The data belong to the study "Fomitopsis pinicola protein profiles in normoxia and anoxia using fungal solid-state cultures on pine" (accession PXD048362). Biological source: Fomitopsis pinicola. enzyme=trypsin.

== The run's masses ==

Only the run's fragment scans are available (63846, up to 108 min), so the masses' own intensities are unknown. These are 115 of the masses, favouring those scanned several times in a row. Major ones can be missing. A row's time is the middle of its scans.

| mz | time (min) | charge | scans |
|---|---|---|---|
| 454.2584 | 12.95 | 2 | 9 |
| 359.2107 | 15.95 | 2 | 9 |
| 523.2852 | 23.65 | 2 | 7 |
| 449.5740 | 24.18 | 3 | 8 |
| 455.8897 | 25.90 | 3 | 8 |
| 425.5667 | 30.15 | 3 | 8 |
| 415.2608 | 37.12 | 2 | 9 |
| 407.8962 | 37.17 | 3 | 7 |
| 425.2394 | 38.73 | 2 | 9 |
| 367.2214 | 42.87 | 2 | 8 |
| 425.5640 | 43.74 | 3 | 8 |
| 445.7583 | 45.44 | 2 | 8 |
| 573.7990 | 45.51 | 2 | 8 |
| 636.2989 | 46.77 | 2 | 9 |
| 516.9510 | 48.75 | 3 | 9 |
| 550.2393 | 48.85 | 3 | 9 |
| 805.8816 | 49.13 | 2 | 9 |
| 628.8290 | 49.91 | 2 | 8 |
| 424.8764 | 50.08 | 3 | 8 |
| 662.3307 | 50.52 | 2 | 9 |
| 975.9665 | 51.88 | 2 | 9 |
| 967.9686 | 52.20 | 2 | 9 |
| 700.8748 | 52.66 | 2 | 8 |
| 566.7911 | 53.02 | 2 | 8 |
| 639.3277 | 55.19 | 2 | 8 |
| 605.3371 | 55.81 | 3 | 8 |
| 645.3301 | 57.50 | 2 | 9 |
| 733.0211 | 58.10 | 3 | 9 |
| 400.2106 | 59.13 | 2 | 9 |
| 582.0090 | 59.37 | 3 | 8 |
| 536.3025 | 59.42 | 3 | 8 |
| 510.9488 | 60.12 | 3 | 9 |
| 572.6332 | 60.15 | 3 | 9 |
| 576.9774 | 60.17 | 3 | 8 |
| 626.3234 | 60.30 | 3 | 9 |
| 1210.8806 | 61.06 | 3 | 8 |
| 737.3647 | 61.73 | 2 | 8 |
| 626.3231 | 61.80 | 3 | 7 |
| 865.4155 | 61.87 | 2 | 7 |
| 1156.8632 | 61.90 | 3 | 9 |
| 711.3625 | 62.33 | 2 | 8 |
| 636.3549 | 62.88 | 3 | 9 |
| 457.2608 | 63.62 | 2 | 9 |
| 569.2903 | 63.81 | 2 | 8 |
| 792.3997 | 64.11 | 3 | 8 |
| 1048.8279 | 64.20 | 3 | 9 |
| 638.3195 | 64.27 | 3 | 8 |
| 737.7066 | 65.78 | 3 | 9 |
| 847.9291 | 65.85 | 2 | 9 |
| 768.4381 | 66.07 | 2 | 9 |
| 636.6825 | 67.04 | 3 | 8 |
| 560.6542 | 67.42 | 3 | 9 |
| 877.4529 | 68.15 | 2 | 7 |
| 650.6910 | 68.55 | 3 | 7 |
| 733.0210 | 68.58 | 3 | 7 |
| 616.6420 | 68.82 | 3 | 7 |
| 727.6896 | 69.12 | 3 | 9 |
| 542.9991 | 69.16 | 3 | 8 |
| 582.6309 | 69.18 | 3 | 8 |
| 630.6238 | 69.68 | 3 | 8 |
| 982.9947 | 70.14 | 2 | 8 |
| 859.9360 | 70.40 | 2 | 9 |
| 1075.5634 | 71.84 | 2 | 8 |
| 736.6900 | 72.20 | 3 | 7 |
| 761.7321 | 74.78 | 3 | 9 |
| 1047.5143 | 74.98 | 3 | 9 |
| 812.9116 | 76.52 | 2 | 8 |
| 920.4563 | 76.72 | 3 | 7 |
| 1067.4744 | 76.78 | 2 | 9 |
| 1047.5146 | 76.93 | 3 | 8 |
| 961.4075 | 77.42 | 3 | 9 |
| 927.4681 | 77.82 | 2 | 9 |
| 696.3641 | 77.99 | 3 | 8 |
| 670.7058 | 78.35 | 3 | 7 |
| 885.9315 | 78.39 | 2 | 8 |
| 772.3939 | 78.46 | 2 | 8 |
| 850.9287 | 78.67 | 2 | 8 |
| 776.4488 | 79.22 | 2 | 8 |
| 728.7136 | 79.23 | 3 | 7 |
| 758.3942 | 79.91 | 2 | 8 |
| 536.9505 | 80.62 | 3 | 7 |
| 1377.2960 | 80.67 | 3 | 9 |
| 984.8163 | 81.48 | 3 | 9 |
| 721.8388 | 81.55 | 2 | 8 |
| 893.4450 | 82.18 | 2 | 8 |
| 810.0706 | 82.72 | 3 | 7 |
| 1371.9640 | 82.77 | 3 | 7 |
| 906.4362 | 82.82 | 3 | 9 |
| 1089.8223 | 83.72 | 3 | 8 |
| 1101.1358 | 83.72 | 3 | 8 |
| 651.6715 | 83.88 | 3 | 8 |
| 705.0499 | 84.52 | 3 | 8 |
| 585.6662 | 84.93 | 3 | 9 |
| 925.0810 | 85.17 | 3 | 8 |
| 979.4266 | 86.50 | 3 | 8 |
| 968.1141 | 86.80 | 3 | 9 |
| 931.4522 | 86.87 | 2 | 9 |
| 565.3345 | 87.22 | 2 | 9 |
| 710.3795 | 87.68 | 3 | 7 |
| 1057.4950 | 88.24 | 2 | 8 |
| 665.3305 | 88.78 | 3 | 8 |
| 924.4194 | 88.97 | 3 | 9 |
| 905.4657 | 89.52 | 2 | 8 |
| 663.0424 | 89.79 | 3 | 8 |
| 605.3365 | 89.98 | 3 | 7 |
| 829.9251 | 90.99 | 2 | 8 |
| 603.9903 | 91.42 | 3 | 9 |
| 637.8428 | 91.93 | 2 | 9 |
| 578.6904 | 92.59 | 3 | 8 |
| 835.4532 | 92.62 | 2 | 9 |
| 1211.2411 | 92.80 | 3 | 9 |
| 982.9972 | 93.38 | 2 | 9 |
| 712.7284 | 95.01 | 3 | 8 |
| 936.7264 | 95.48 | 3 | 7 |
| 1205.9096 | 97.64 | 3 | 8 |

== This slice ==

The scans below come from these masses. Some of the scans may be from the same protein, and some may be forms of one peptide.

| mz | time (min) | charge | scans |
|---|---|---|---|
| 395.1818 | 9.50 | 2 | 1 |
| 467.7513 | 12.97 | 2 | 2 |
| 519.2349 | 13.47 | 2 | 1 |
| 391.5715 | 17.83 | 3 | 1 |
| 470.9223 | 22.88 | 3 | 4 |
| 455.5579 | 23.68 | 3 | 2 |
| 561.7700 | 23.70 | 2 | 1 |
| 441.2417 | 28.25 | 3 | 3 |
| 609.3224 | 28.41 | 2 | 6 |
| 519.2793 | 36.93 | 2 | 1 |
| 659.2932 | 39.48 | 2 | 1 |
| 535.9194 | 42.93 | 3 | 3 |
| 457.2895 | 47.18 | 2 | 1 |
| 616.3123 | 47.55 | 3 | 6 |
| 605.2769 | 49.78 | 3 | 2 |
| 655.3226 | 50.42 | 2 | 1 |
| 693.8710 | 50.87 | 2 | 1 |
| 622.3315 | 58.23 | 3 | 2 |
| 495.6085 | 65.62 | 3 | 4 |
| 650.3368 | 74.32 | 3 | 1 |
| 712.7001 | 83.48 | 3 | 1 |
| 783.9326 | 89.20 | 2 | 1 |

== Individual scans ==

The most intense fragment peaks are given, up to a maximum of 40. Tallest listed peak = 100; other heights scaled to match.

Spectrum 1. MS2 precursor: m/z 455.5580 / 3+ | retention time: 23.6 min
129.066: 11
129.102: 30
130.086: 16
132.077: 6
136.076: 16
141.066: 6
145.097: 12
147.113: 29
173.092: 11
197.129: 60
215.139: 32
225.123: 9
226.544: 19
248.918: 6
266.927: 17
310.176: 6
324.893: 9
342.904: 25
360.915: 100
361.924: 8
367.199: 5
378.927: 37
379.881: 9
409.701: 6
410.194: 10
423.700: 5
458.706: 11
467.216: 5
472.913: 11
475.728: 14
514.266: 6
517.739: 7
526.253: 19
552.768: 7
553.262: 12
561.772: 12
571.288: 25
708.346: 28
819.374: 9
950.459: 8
Proposed peptide: ELATNQHGFGYK
Estimated confidence: 99%
Peaks accounted for: 215.139 -> a2, 129.102 -> y1-H2O, 147.113 -> y1, 708.346 -> y6, 571.288 -> y5, 526.253 -> y9^2+, 136.076 -> imm(Y), 130.086 -> y1-NH3, 475.728 -> y8^2+, 561.772 -> y10^2+, 145.097 -> AT-CO internal, 553.262 -> y10-NH3^2+, 173.092 -> AT internal, 410.194 -> y7-NH3^2+, 225.123 -> b2-H2O, 819.374 -> y7-NH3, 950.459 -> y8, 517.739 -> y9-NH3^2+, 552.768 -> y10-H2O^2+, 514.266 -> y4, 310.176 -> y2, 467.216 -> y8-NH3^2+, 367.199 -> y3

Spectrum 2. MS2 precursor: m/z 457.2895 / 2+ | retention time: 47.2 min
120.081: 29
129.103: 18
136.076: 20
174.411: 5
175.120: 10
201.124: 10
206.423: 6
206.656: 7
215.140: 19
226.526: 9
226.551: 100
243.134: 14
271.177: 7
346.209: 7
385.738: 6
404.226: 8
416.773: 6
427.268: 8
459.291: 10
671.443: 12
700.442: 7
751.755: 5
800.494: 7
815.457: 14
Proposed peptide: IELVLAQK
Estimated confidence: 98%
Peaks accounted for: 215.140 -> a2, 129.103 -> y1-H2O, 243.134 -> b2, 671.443 -> y6, 459.291 -> y4, 800.494 -> y7, 346.209 -> y3

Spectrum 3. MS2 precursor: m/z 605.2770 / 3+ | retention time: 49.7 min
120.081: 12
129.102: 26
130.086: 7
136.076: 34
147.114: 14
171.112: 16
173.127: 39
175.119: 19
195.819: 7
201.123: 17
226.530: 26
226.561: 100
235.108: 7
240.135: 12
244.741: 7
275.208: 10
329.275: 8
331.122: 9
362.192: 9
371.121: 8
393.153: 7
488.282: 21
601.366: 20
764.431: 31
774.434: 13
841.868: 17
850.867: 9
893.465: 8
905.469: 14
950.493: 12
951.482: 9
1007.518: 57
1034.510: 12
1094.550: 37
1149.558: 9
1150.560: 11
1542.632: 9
Proposed peptide: IGTDDYDEMEEQLKK
Estimated confidence: 99%
Peaks accounted for: 136.076 -> imm(Y), 129.102 -> y1-H2O, 841.868 -> y14-H2O^2+, 171.112 -> b2, 147.114 -> y1, 905.469 -> y7, 774.434 -> y6, 1034.510 -> y8, 1150.560 -> y9 iso1, 275.208 -> y2, 850.867 -> y14^2+, 1149.558 -> y9, 130.086 -> y1-NH3
Likely interfering peptide: LSGGEYIALER (2+), giving 175.119 -> y1, 201.123 -> b2, 488.282 -> y4, 601.366 -> y5, 764.431 -> y6, 893.465 -> y7, 950.493 -> y8, 1007.518 -> y9, 1094.550 -> y10

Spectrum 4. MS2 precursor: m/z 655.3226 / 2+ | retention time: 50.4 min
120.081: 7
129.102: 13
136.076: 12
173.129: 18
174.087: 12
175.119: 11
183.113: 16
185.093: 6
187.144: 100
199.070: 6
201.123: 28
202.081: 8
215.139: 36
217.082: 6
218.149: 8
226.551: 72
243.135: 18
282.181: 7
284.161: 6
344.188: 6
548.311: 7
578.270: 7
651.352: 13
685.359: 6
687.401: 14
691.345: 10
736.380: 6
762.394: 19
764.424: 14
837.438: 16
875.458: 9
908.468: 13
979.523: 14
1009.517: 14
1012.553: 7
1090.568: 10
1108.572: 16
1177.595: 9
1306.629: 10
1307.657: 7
Proposed peptide: NSESQLYEALR
Estimated confidence: 99%
Peaks accounted for: 1108.572 -> y9, 764.424 -> y6, 979.523 -> y8, 651.352 -> y5, 136.076 -> imm(Y), 174.087 -> a2, 175.119 -> y1, 1090.568 -> y9-H2O, 875.458 -> y7-NH3, 1177.595 -> y10-H2O, 202.081 -> b2

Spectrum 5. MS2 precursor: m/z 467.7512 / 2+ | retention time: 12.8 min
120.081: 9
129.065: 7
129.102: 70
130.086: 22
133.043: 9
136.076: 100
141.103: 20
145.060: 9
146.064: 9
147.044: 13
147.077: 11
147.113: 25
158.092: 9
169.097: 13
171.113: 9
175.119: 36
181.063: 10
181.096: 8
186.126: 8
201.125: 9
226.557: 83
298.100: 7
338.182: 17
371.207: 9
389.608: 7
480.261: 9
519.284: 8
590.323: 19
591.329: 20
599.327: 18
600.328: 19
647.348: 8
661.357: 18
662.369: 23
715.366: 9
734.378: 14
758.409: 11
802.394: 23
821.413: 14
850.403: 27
Proposed peptide: LSSGAASVSR
Estimated confidence: 99%
Peaks accounted for: 175.119 -> y1, 590.323 -> y6, 734.378 -> y8, 821.413 -> y9, 201.125 -> b2, 158.092 -> y1-NH3, 519.284 -> y5, 647.348 -> y7

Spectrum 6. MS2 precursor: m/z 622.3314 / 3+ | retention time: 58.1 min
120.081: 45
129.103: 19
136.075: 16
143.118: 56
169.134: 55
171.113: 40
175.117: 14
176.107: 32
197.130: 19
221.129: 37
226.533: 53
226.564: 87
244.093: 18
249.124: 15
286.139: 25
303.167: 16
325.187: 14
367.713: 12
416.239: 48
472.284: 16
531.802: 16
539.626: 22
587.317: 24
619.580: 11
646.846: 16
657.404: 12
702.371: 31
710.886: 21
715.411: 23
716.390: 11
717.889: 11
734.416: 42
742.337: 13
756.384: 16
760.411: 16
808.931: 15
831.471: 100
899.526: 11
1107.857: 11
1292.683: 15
Proposed peptide: FTPVQTEYAIKDSLPR
Estimated confidence: 50%
Could also be: FTPVQTEYAIKDSIPR, probability 50%
Fragments explained for the first candidate: 120.081 -> imm(F), 221.129 -> a2, 702.371 -> y12-NH3^2+, 587.317 -> y5, 715.411 -> y6, 539.626 -> y14^3+, 710.886 -> y12^2+, 760.411 -> y13^2+, 472.284 -> y4, 646.846 -> y11^2+, 136.075 -> imm(Y), 531.802 -> y9^2+, 808.931 -> y14^2+, 249.124 -> b2, 1292.683 -> y11, 325.187 -> PVQ internal, 175.117 -> y1, 899.526 -> y8

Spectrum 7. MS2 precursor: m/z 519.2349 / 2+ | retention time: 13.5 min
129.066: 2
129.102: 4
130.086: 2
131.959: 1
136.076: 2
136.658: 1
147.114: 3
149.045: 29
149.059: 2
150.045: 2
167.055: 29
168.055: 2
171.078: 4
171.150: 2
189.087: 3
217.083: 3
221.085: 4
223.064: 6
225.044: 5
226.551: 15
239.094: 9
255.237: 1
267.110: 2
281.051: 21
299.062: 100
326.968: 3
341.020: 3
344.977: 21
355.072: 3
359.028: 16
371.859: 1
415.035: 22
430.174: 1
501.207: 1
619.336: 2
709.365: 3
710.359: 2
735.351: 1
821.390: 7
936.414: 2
Proposed peptide: TDSDEETLK
Estimated confidence: 90%
Peaks accounted for: 821.390 -> y7, 129.102 -> y1-H2O, 217.083 -> b2, 147.114 -> y1, 189.087 -> a2, 936.414 -> y8, 130.086 -> y1-NH3, 619.336 -> y5

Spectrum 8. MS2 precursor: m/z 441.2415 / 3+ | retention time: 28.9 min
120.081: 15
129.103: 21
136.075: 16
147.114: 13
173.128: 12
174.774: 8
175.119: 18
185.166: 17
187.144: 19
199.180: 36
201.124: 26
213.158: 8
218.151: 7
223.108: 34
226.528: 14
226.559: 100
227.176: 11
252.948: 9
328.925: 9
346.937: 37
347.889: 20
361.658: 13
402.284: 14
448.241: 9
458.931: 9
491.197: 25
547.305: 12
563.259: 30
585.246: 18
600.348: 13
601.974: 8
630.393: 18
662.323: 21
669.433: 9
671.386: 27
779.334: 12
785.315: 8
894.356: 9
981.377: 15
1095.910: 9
Proposed peptide: QRYDVIVTEAK
Estimated confidence: 99%
Peaks accounted for: 563.259 -> b4, 201.124 -> y2-NH3, 129.103 -> y1-H2O, 662.323 -> b5, 136.075 -> imm(Y), 147.114 -> y1, 547.305 -> y5, 448.241 -> y4, 218.151 -> y2

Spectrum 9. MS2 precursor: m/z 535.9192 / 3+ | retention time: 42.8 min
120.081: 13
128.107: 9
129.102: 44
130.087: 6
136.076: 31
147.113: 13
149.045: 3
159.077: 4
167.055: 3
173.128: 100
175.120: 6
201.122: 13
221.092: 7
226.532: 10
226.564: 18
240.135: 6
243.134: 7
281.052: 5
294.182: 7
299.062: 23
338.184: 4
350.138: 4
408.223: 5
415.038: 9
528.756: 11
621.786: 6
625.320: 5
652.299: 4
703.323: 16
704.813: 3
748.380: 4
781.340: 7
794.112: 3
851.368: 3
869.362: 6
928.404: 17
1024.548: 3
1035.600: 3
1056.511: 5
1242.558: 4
Proposed peptide: SIYGEKFEDENFK
Estimated confidence: 99%
Peaks accounted for: 173.128 -> a2, 129.102 -> y1-H2O, 136.076 -> imm(Y), 928.404 -> y7, 703.323 -> y11^2+, 120.081 -> imm(F), 201.122 -> b2, 147.113 -> y1, 528.756 -> y8^2+, 294.182 -> y2, 221.092 -> YG internal, 781.340 -> y6, 130.087 -> y1-NH3, 621.786 -> y10^2+, 408.223 -> y3, 1056.511 -> y8, 350.138 -> YGE internal, 1242.558 -> y10, 652.299 -> y5

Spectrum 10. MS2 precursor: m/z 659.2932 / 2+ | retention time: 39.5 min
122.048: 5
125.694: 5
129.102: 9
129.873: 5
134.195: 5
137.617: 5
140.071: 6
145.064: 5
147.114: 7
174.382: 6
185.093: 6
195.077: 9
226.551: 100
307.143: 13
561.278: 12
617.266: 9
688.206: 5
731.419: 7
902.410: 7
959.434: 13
Proposed peptide: ETGAGGVEYFC[Carbamidomethyl]K
Estimated confidence: 90%
Peaks accounted for: 959.434 -> y8, 307.143 -> y2, 617.266 -> y4, 129.102 -> y1-H2O, 902.410 -> y7, 147.114 -> y1

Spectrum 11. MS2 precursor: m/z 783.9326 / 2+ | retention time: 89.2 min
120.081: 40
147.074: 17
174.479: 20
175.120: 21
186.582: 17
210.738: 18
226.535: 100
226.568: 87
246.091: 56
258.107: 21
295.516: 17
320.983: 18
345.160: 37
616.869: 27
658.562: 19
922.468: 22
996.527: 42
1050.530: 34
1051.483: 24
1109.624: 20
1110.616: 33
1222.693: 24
Proposed peptide: MNVLLTTYEITLR
Estimated confidence: 90%
Peaks accounted for: 246.091 -> b2, 996.527 -> y8, 345.160 -> b3, 1222.693 -> y10, 175.120 -> y1, 1109.624 -> y9

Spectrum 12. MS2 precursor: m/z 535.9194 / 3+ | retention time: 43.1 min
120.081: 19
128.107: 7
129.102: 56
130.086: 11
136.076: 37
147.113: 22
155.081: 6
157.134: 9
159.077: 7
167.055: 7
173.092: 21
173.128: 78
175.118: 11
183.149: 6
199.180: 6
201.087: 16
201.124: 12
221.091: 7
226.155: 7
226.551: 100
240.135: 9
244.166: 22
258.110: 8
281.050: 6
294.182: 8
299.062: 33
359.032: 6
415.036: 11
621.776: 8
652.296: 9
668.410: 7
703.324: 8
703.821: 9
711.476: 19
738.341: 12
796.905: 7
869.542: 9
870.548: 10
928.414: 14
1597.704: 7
Same precursor as scan 9 and at about the same time. The peaks in common include scan 9's b2, y1, y2, y5, y7 and y11^2+.
Proposed peptide: SIYGEKFEDENFK
Estimated confidence: 99%
Peaks accounted for: 173.128 -> a2, 129.102 -> y1-H2O, 136.076 -> imm(Y), 147.113 -> y1, 120.081 -> imm(F), 928.414 -> y7, 201.124 -> b2, 130.086 -> y1-NH3, 703.821 -> y11^2+ iso1, 652.296 -> y5, 703.324 -> y11^2+, 294.182 -> y2

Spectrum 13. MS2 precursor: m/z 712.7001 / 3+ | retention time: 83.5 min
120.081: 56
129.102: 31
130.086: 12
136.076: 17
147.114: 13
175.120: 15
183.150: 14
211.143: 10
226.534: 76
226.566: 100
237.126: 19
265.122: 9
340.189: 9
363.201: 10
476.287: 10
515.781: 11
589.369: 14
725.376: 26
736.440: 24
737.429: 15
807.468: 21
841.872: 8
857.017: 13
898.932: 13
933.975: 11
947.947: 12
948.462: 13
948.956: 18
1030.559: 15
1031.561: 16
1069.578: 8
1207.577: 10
Proposed peptide: AIAHFNAPGSTDFAFLLSTR
Estimated confidence: 90%
Peaks accounted for: 120.081 -> imm(F), 725.376 -> b7, 736.440 -> y6, 807.468 -> y7, 175.120 -> y1, 589.369 -> y5, 948.462 -> b10-H2O, 363.201 -> y3, 476.287 -> y4, 1069.578 -> y9

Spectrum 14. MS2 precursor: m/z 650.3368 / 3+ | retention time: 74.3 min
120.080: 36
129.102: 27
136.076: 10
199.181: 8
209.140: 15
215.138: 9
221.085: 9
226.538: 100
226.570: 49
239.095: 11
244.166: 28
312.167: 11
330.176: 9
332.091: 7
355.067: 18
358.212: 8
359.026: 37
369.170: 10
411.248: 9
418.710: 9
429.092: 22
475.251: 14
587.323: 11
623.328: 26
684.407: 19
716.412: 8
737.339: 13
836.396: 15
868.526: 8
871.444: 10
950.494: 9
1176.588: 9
Proposed peptide: TGM[Oxidation]QIILFSATFPDHVR
Estimated confidence: 90%
Peaks accounted for: 120.080 -> imm(F), 623.328 -> y5, 312.167 -> y5^2+, 871.444 -> y7, 411.248 -> y3, 1176.588 -> y10

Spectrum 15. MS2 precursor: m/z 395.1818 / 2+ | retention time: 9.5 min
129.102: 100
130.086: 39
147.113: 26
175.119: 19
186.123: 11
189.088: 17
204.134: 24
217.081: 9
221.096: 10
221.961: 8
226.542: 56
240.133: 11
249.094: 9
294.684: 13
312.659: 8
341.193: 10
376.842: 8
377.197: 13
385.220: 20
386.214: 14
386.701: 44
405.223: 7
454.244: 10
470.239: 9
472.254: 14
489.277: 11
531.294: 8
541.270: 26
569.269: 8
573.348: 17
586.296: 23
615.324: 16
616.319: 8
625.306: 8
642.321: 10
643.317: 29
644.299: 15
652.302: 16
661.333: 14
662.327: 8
Proposed peptide: M[Oxidation]TAEGHK
Estimated confidence: 98%
Peaks accounted for: 129.102 -> y1-H2O, 130.086 -> y1-NH3, 147.113 -> y1, 541.270 -> y5, 221.096 -> a2, 642.321 -> y6, 341.193 -> y3, 249.094 -> b2, 470.239 -> y4, 625.306 -> y6-NH3, 312.659 -> y6-H2O^2+

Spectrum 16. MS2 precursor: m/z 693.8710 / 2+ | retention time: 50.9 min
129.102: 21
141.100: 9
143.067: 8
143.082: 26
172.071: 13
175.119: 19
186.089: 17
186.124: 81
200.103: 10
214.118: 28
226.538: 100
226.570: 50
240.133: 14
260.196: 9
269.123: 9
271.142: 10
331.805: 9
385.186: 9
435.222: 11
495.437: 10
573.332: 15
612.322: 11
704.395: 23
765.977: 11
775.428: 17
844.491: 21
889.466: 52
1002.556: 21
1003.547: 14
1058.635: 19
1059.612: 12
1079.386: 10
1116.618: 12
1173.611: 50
Proposed peptide: NVGNINAETVLSR
Estimated confidence: 99%
Peaks accounted for: 186.124 -> a2, 889.466 -> y8, 1173.611 -> y11, 214.118 -> b2, 704.395 -> y6, 1002.556 -> y9, 175.119 -> y1, 186.089 -> NA internal, 775.428 -> y7, 172.071 -> GN internal, 1116.618 -> y10, 271.142 -> b3, 385.186 -> b4

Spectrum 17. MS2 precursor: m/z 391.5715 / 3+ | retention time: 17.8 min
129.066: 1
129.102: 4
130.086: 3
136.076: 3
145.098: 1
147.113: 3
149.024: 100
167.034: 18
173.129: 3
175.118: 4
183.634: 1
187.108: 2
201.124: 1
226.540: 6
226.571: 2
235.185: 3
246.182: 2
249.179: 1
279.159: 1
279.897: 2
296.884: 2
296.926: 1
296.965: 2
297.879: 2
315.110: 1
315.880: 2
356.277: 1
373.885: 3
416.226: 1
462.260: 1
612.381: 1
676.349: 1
Proposed peptide: RKVIDVSEVK
Estimated confidence: 90%
Peaks accounted for: 129.102 -> y1-H2O, 130.086 -> y1-NH3, 147.113 -> y1, 246.182 -> y2, 462.260 -> y4, 356.277 -> a3, 249.179 -> b4^2+, 183.634 -> b3-H2O^2+, 612.381 -> b5, 676.349 -> y6

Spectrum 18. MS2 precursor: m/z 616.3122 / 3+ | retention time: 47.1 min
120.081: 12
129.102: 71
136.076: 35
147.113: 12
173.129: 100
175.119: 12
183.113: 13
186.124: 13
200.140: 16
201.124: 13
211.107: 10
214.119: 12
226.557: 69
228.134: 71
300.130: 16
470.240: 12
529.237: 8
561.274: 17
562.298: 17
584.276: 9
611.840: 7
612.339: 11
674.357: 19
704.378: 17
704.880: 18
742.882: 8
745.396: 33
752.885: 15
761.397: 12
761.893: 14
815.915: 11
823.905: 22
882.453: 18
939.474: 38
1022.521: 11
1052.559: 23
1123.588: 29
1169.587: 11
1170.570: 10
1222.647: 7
Compared with scan 12, the neutral mass is about 241.18 Da heavier. Recurring here: scan 12's b2 and y1. Shifted by that mass, divided by the ion's charge: scan 12's y7 to 1169.587 (y9 here), y11^2+ to 823.905 (y13^2+ here).
Proposed peptide: SIYGEKFEDENFKLK
Estimated confidence: 90%
Peaks accounted for: 173.129 -> a2, 129.102 -> y1-H2O, 136.076 -> imm(Y), 823.905 -> y13^2+, 201.124 -> b2, 183.113 -> b2-H2O, 120.081 -> imm(F), 147.113 -> y1, 1022.521 -> y8, 1169.587 -> y9
Likely interfering peptide: INVNGGAVALGHAIGNSGAR (3+), giving 175.119 -> y1, 228.134 -> b2, 561.274 -> y6, 674.357 -> y7, 745.396 -> y8, 882.453 -> y9, 939.474 -> y10, 1052.559 -> y11

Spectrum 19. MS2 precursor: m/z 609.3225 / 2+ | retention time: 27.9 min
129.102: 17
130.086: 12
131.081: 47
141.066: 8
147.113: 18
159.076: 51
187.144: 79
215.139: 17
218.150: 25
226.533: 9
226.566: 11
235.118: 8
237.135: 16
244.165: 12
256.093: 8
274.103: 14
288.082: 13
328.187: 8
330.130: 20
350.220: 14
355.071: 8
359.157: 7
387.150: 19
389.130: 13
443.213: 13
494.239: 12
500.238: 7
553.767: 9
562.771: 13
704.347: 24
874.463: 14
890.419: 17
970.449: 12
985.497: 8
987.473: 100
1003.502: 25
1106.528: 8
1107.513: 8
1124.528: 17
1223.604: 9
Proposed peptide: TIEGLGSASGTPK
Estimated confidence: 90%
Peaks accounted for: 187.144 -> a2, 1003.502 -> y11, 147.113 -> y1, 129.102 -> y1-H2O, 215.139 -> b2, 874.463 -> y10, 130.086 -> y1-NH3, 244.165 -> y2, 985.497 -> y11-H2O, 328.187 -> y3-NH3
Likely interfering peptide: TGDDVIVHPSVNNEEAK (3+), giving 159.076 -> b2, 218.150 -> y2, 274.103 -> b3, 389.130 -> b4, 890.419 -> y8, 987.473 -> y9, 1124.528 -> y10, 1223.604 -> y11

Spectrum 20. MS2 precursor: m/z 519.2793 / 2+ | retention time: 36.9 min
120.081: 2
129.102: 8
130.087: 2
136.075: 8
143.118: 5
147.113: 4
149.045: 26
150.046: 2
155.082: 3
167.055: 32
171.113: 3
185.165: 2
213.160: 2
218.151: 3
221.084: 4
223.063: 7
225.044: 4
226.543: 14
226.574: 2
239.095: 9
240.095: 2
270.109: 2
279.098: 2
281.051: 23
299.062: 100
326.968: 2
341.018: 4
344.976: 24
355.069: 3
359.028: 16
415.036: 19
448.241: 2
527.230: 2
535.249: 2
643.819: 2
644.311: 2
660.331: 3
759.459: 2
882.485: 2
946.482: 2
Against scan 8, the neutral mass is about 284.16 Da lighter. Recurring here: that scan's y1, y2 and y4. Moved by the same mass: scan 8's b4 to 279.098 (b2 here).
Proposed peptide: YDVIVTEAK
Estimated confidence: 90%
Peaks accounted for: 136.075 -> imm(Y), 129.102 -> y1-H2O, 147.113 -> y1, 218.151 -> y2, 279.098 -> b2, 448.241 -> y4, 759.459 -> y7, 130.087 -> y1-NH3

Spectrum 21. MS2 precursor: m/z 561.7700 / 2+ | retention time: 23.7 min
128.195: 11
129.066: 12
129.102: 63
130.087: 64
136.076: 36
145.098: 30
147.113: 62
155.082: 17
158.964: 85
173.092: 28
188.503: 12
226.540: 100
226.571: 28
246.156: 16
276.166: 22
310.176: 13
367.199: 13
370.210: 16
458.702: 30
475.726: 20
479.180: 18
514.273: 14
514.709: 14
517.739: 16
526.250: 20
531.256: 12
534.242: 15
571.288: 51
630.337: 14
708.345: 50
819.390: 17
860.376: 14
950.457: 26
Against scan 1, this peptide measures about 242.13 Da lighter. Recurring here: scan 1's y2, y3, y4, y5, y6, y8, y8^2+ and y9^2+.
Proposed peptide: ATNQHGFGYK
Estimated confidence: 99%
Peaks accounted for: 130.087 -> y1-NH3, 129.102 -> y1-H2O, 147.113 -> y1, 571.288 -> y5, 708.345 -> y6, 136.076 -> imm(Y), 145.098 -> a2, 173.092 -> b2, 950.457 -> y8, 475.726 -> y8^2+, 526.250 -> y9^2+, 819.390 -> y7-NH3, 155.082 -> b2-H2O, 517.739 -> y9-NH3^2+, 534.242 -> b5-H2O, 514.273 -> y4, 367.199 -> y3, 310.176 -> y2

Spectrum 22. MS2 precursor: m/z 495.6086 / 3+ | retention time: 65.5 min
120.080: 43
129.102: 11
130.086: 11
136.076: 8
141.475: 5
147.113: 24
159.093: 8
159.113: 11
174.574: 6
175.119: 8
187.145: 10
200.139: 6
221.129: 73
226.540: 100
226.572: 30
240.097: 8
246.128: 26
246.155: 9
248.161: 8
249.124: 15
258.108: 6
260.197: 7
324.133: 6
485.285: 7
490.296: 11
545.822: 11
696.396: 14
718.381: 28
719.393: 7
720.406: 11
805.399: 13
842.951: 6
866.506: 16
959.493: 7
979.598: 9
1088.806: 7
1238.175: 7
Proposed peptide: TFEQLGLHADLLK
Estimated confidence: 99%
Peaks accounted for: 221.129 -> a2, 120.080 -> imm(F), 147.113 -> y1, 866.506 -> y8, 249.124 -> b2, 696.396 -> y6, 545.822 -> y10-NH3^2+, 129.102 -> y1-H2O, 490.296 -> y9^2+, 130.086 -> y1-NH3, 187.145 -> y3^2+, 979.598 -> y9, 240.097 -> EQ-H2O internal, 260.197 -> y2, 324.133 -> HAD internal, 258.108 -> EQ internal

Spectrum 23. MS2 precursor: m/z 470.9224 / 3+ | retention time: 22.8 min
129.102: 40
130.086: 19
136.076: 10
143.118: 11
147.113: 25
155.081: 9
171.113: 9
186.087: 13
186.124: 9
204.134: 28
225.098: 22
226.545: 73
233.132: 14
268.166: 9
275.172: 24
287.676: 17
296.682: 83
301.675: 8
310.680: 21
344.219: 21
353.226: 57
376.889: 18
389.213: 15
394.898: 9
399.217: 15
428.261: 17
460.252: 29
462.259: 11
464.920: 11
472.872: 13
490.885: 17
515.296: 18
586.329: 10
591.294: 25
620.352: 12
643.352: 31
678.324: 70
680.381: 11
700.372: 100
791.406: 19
Proposed peptide: HSKPGLLSMANAGK
Estimated confidence: 99%
Peaks accounted for: 678.324 -> y7, 129.102 -> y1-H2O, 460.252 -> y5, 204.134 -> y2, 147.113 -> y1, 591.294 -> y6, 275.172 -> y3, 225.098 -> b2, 310.680 -> b6^2+, 130.086 -> y1-NH3, 791.406 -> y8, 389.213 -> y4, 620.352 -> b6, 464.920 -> p-H2O^3+, 186.124 -> y2-H2O, 268.166 -> PGL internal, 301.675 -> b6-H2O^2+

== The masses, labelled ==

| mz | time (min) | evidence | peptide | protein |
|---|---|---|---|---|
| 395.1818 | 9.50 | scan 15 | M[Oxidation]TAEGHK | RNA helicase (S8E9E5) |
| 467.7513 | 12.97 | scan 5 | LSSGAASVSR | Transcription regulator (S8FH70) |
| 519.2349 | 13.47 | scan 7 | TDSDEETLK | Transcription regulator (S8FH70) |
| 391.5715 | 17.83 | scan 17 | RKVIDVSEVK | RNA helicase (S8E9E5) |
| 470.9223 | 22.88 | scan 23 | HSKPGLLSMANAGK | Peptidyl-prolyl cis-trans isomerase (S8DTA1) |
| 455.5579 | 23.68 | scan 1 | ELATNQHGFGYK | Peptidyl-prolyl cis-trans isomerase (S8DTA1) |
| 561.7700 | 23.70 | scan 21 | ATNQHGFGYK | Peptidyl-prolyl cis-trans isomerase (S8DTA1) |
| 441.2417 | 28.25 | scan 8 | QRYDVIVTEAK | Transcription regulator (S8FH70) |
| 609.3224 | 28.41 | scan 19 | TIEGLGSASGTPK | Peptidyl-prolyl cis-trans isomerase (S8DTA1) |
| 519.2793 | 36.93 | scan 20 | YDVIVTEAK | Transcription regulator (S8FH70) |
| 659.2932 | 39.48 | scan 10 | ETGAGGVEYFC[Carbamidomethyl]K | Transcription regulator (S8FH70) |
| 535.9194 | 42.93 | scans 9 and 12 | SIYGEKFEDENFK | Peptidyl-prolyl cis-trans isomerase (S8DTA1) |
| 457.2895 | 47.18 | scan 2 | IELVLAQK | Transcription regulator (S8FH70) |
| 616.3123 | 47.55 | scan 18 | SIYGEKFEDENFKLK | Peptidyl-prolyl cis-trans isomerase (S8DTA1) |
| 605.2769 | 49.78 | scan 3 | IGTDDYDEMEEQLKK | RNA helicase (S8E9E5) |
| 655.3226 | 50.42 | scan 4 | NSESQLYEALR | Transcription regulator (S8FH70) |
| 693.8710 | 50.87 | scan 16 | NVGNINAETVLSR | Transcription regulator (S8FH70) |
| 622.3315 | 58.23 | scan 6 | FTPVQTEYAIKDSLPR (I or L uncertain) | RNA helicase (S8E9E5) |
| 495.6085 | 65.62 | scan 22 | TFEQLGLHADLLK | RNA helicase (S8E9E5) |
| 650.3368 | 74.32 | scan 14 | TGM[Oxidation]QIILFSATFPDHVR | RNA helicase (S8E9E5) |
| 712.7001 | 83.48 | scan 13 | AIAHFNAPGSTDFAFLLSTR | Transcription regulator (S8FH70) |
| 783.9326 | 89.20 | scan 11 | MNVLLTTYEITLR | Transcription regulator (S8FH70) |

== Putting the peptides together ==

- Scans 1, 9, 12, 18, 19, 21 and 23: 6 peptides of Peptidyl-prolyl cis-trans isomerase (FOMPIDRAFT_1025379, S8DTA1, Fomitopsis schrenkii). These scans cover residues 36-47, 75-103 and 139-151 of its 162 residues.
- Scans 2, 4, 5, 7, 8, 10, 11, 13, 16 and 20: 10 peptides of Transcription regulator (FOMPIDRAFT_38562, S8FH70, Fomitopsis schrenkii). These scans cover residues 181-192, 365-377, 400-410, 551-559, 624-643, 911-921, 977-989, 1220-1227 and 1288-1297 of its 1320 residues.
- Scans 3, 6, 14, 15, 17 and 22: 6 peptides of RNA helicase (FOMPIDRAFT_1029640, S8E9E5, Fomitopsis schrenkii). These scans cover residues 101-113, 196-211, 234-243, 273-289, 360-366 and 482-496 of its 499 residues.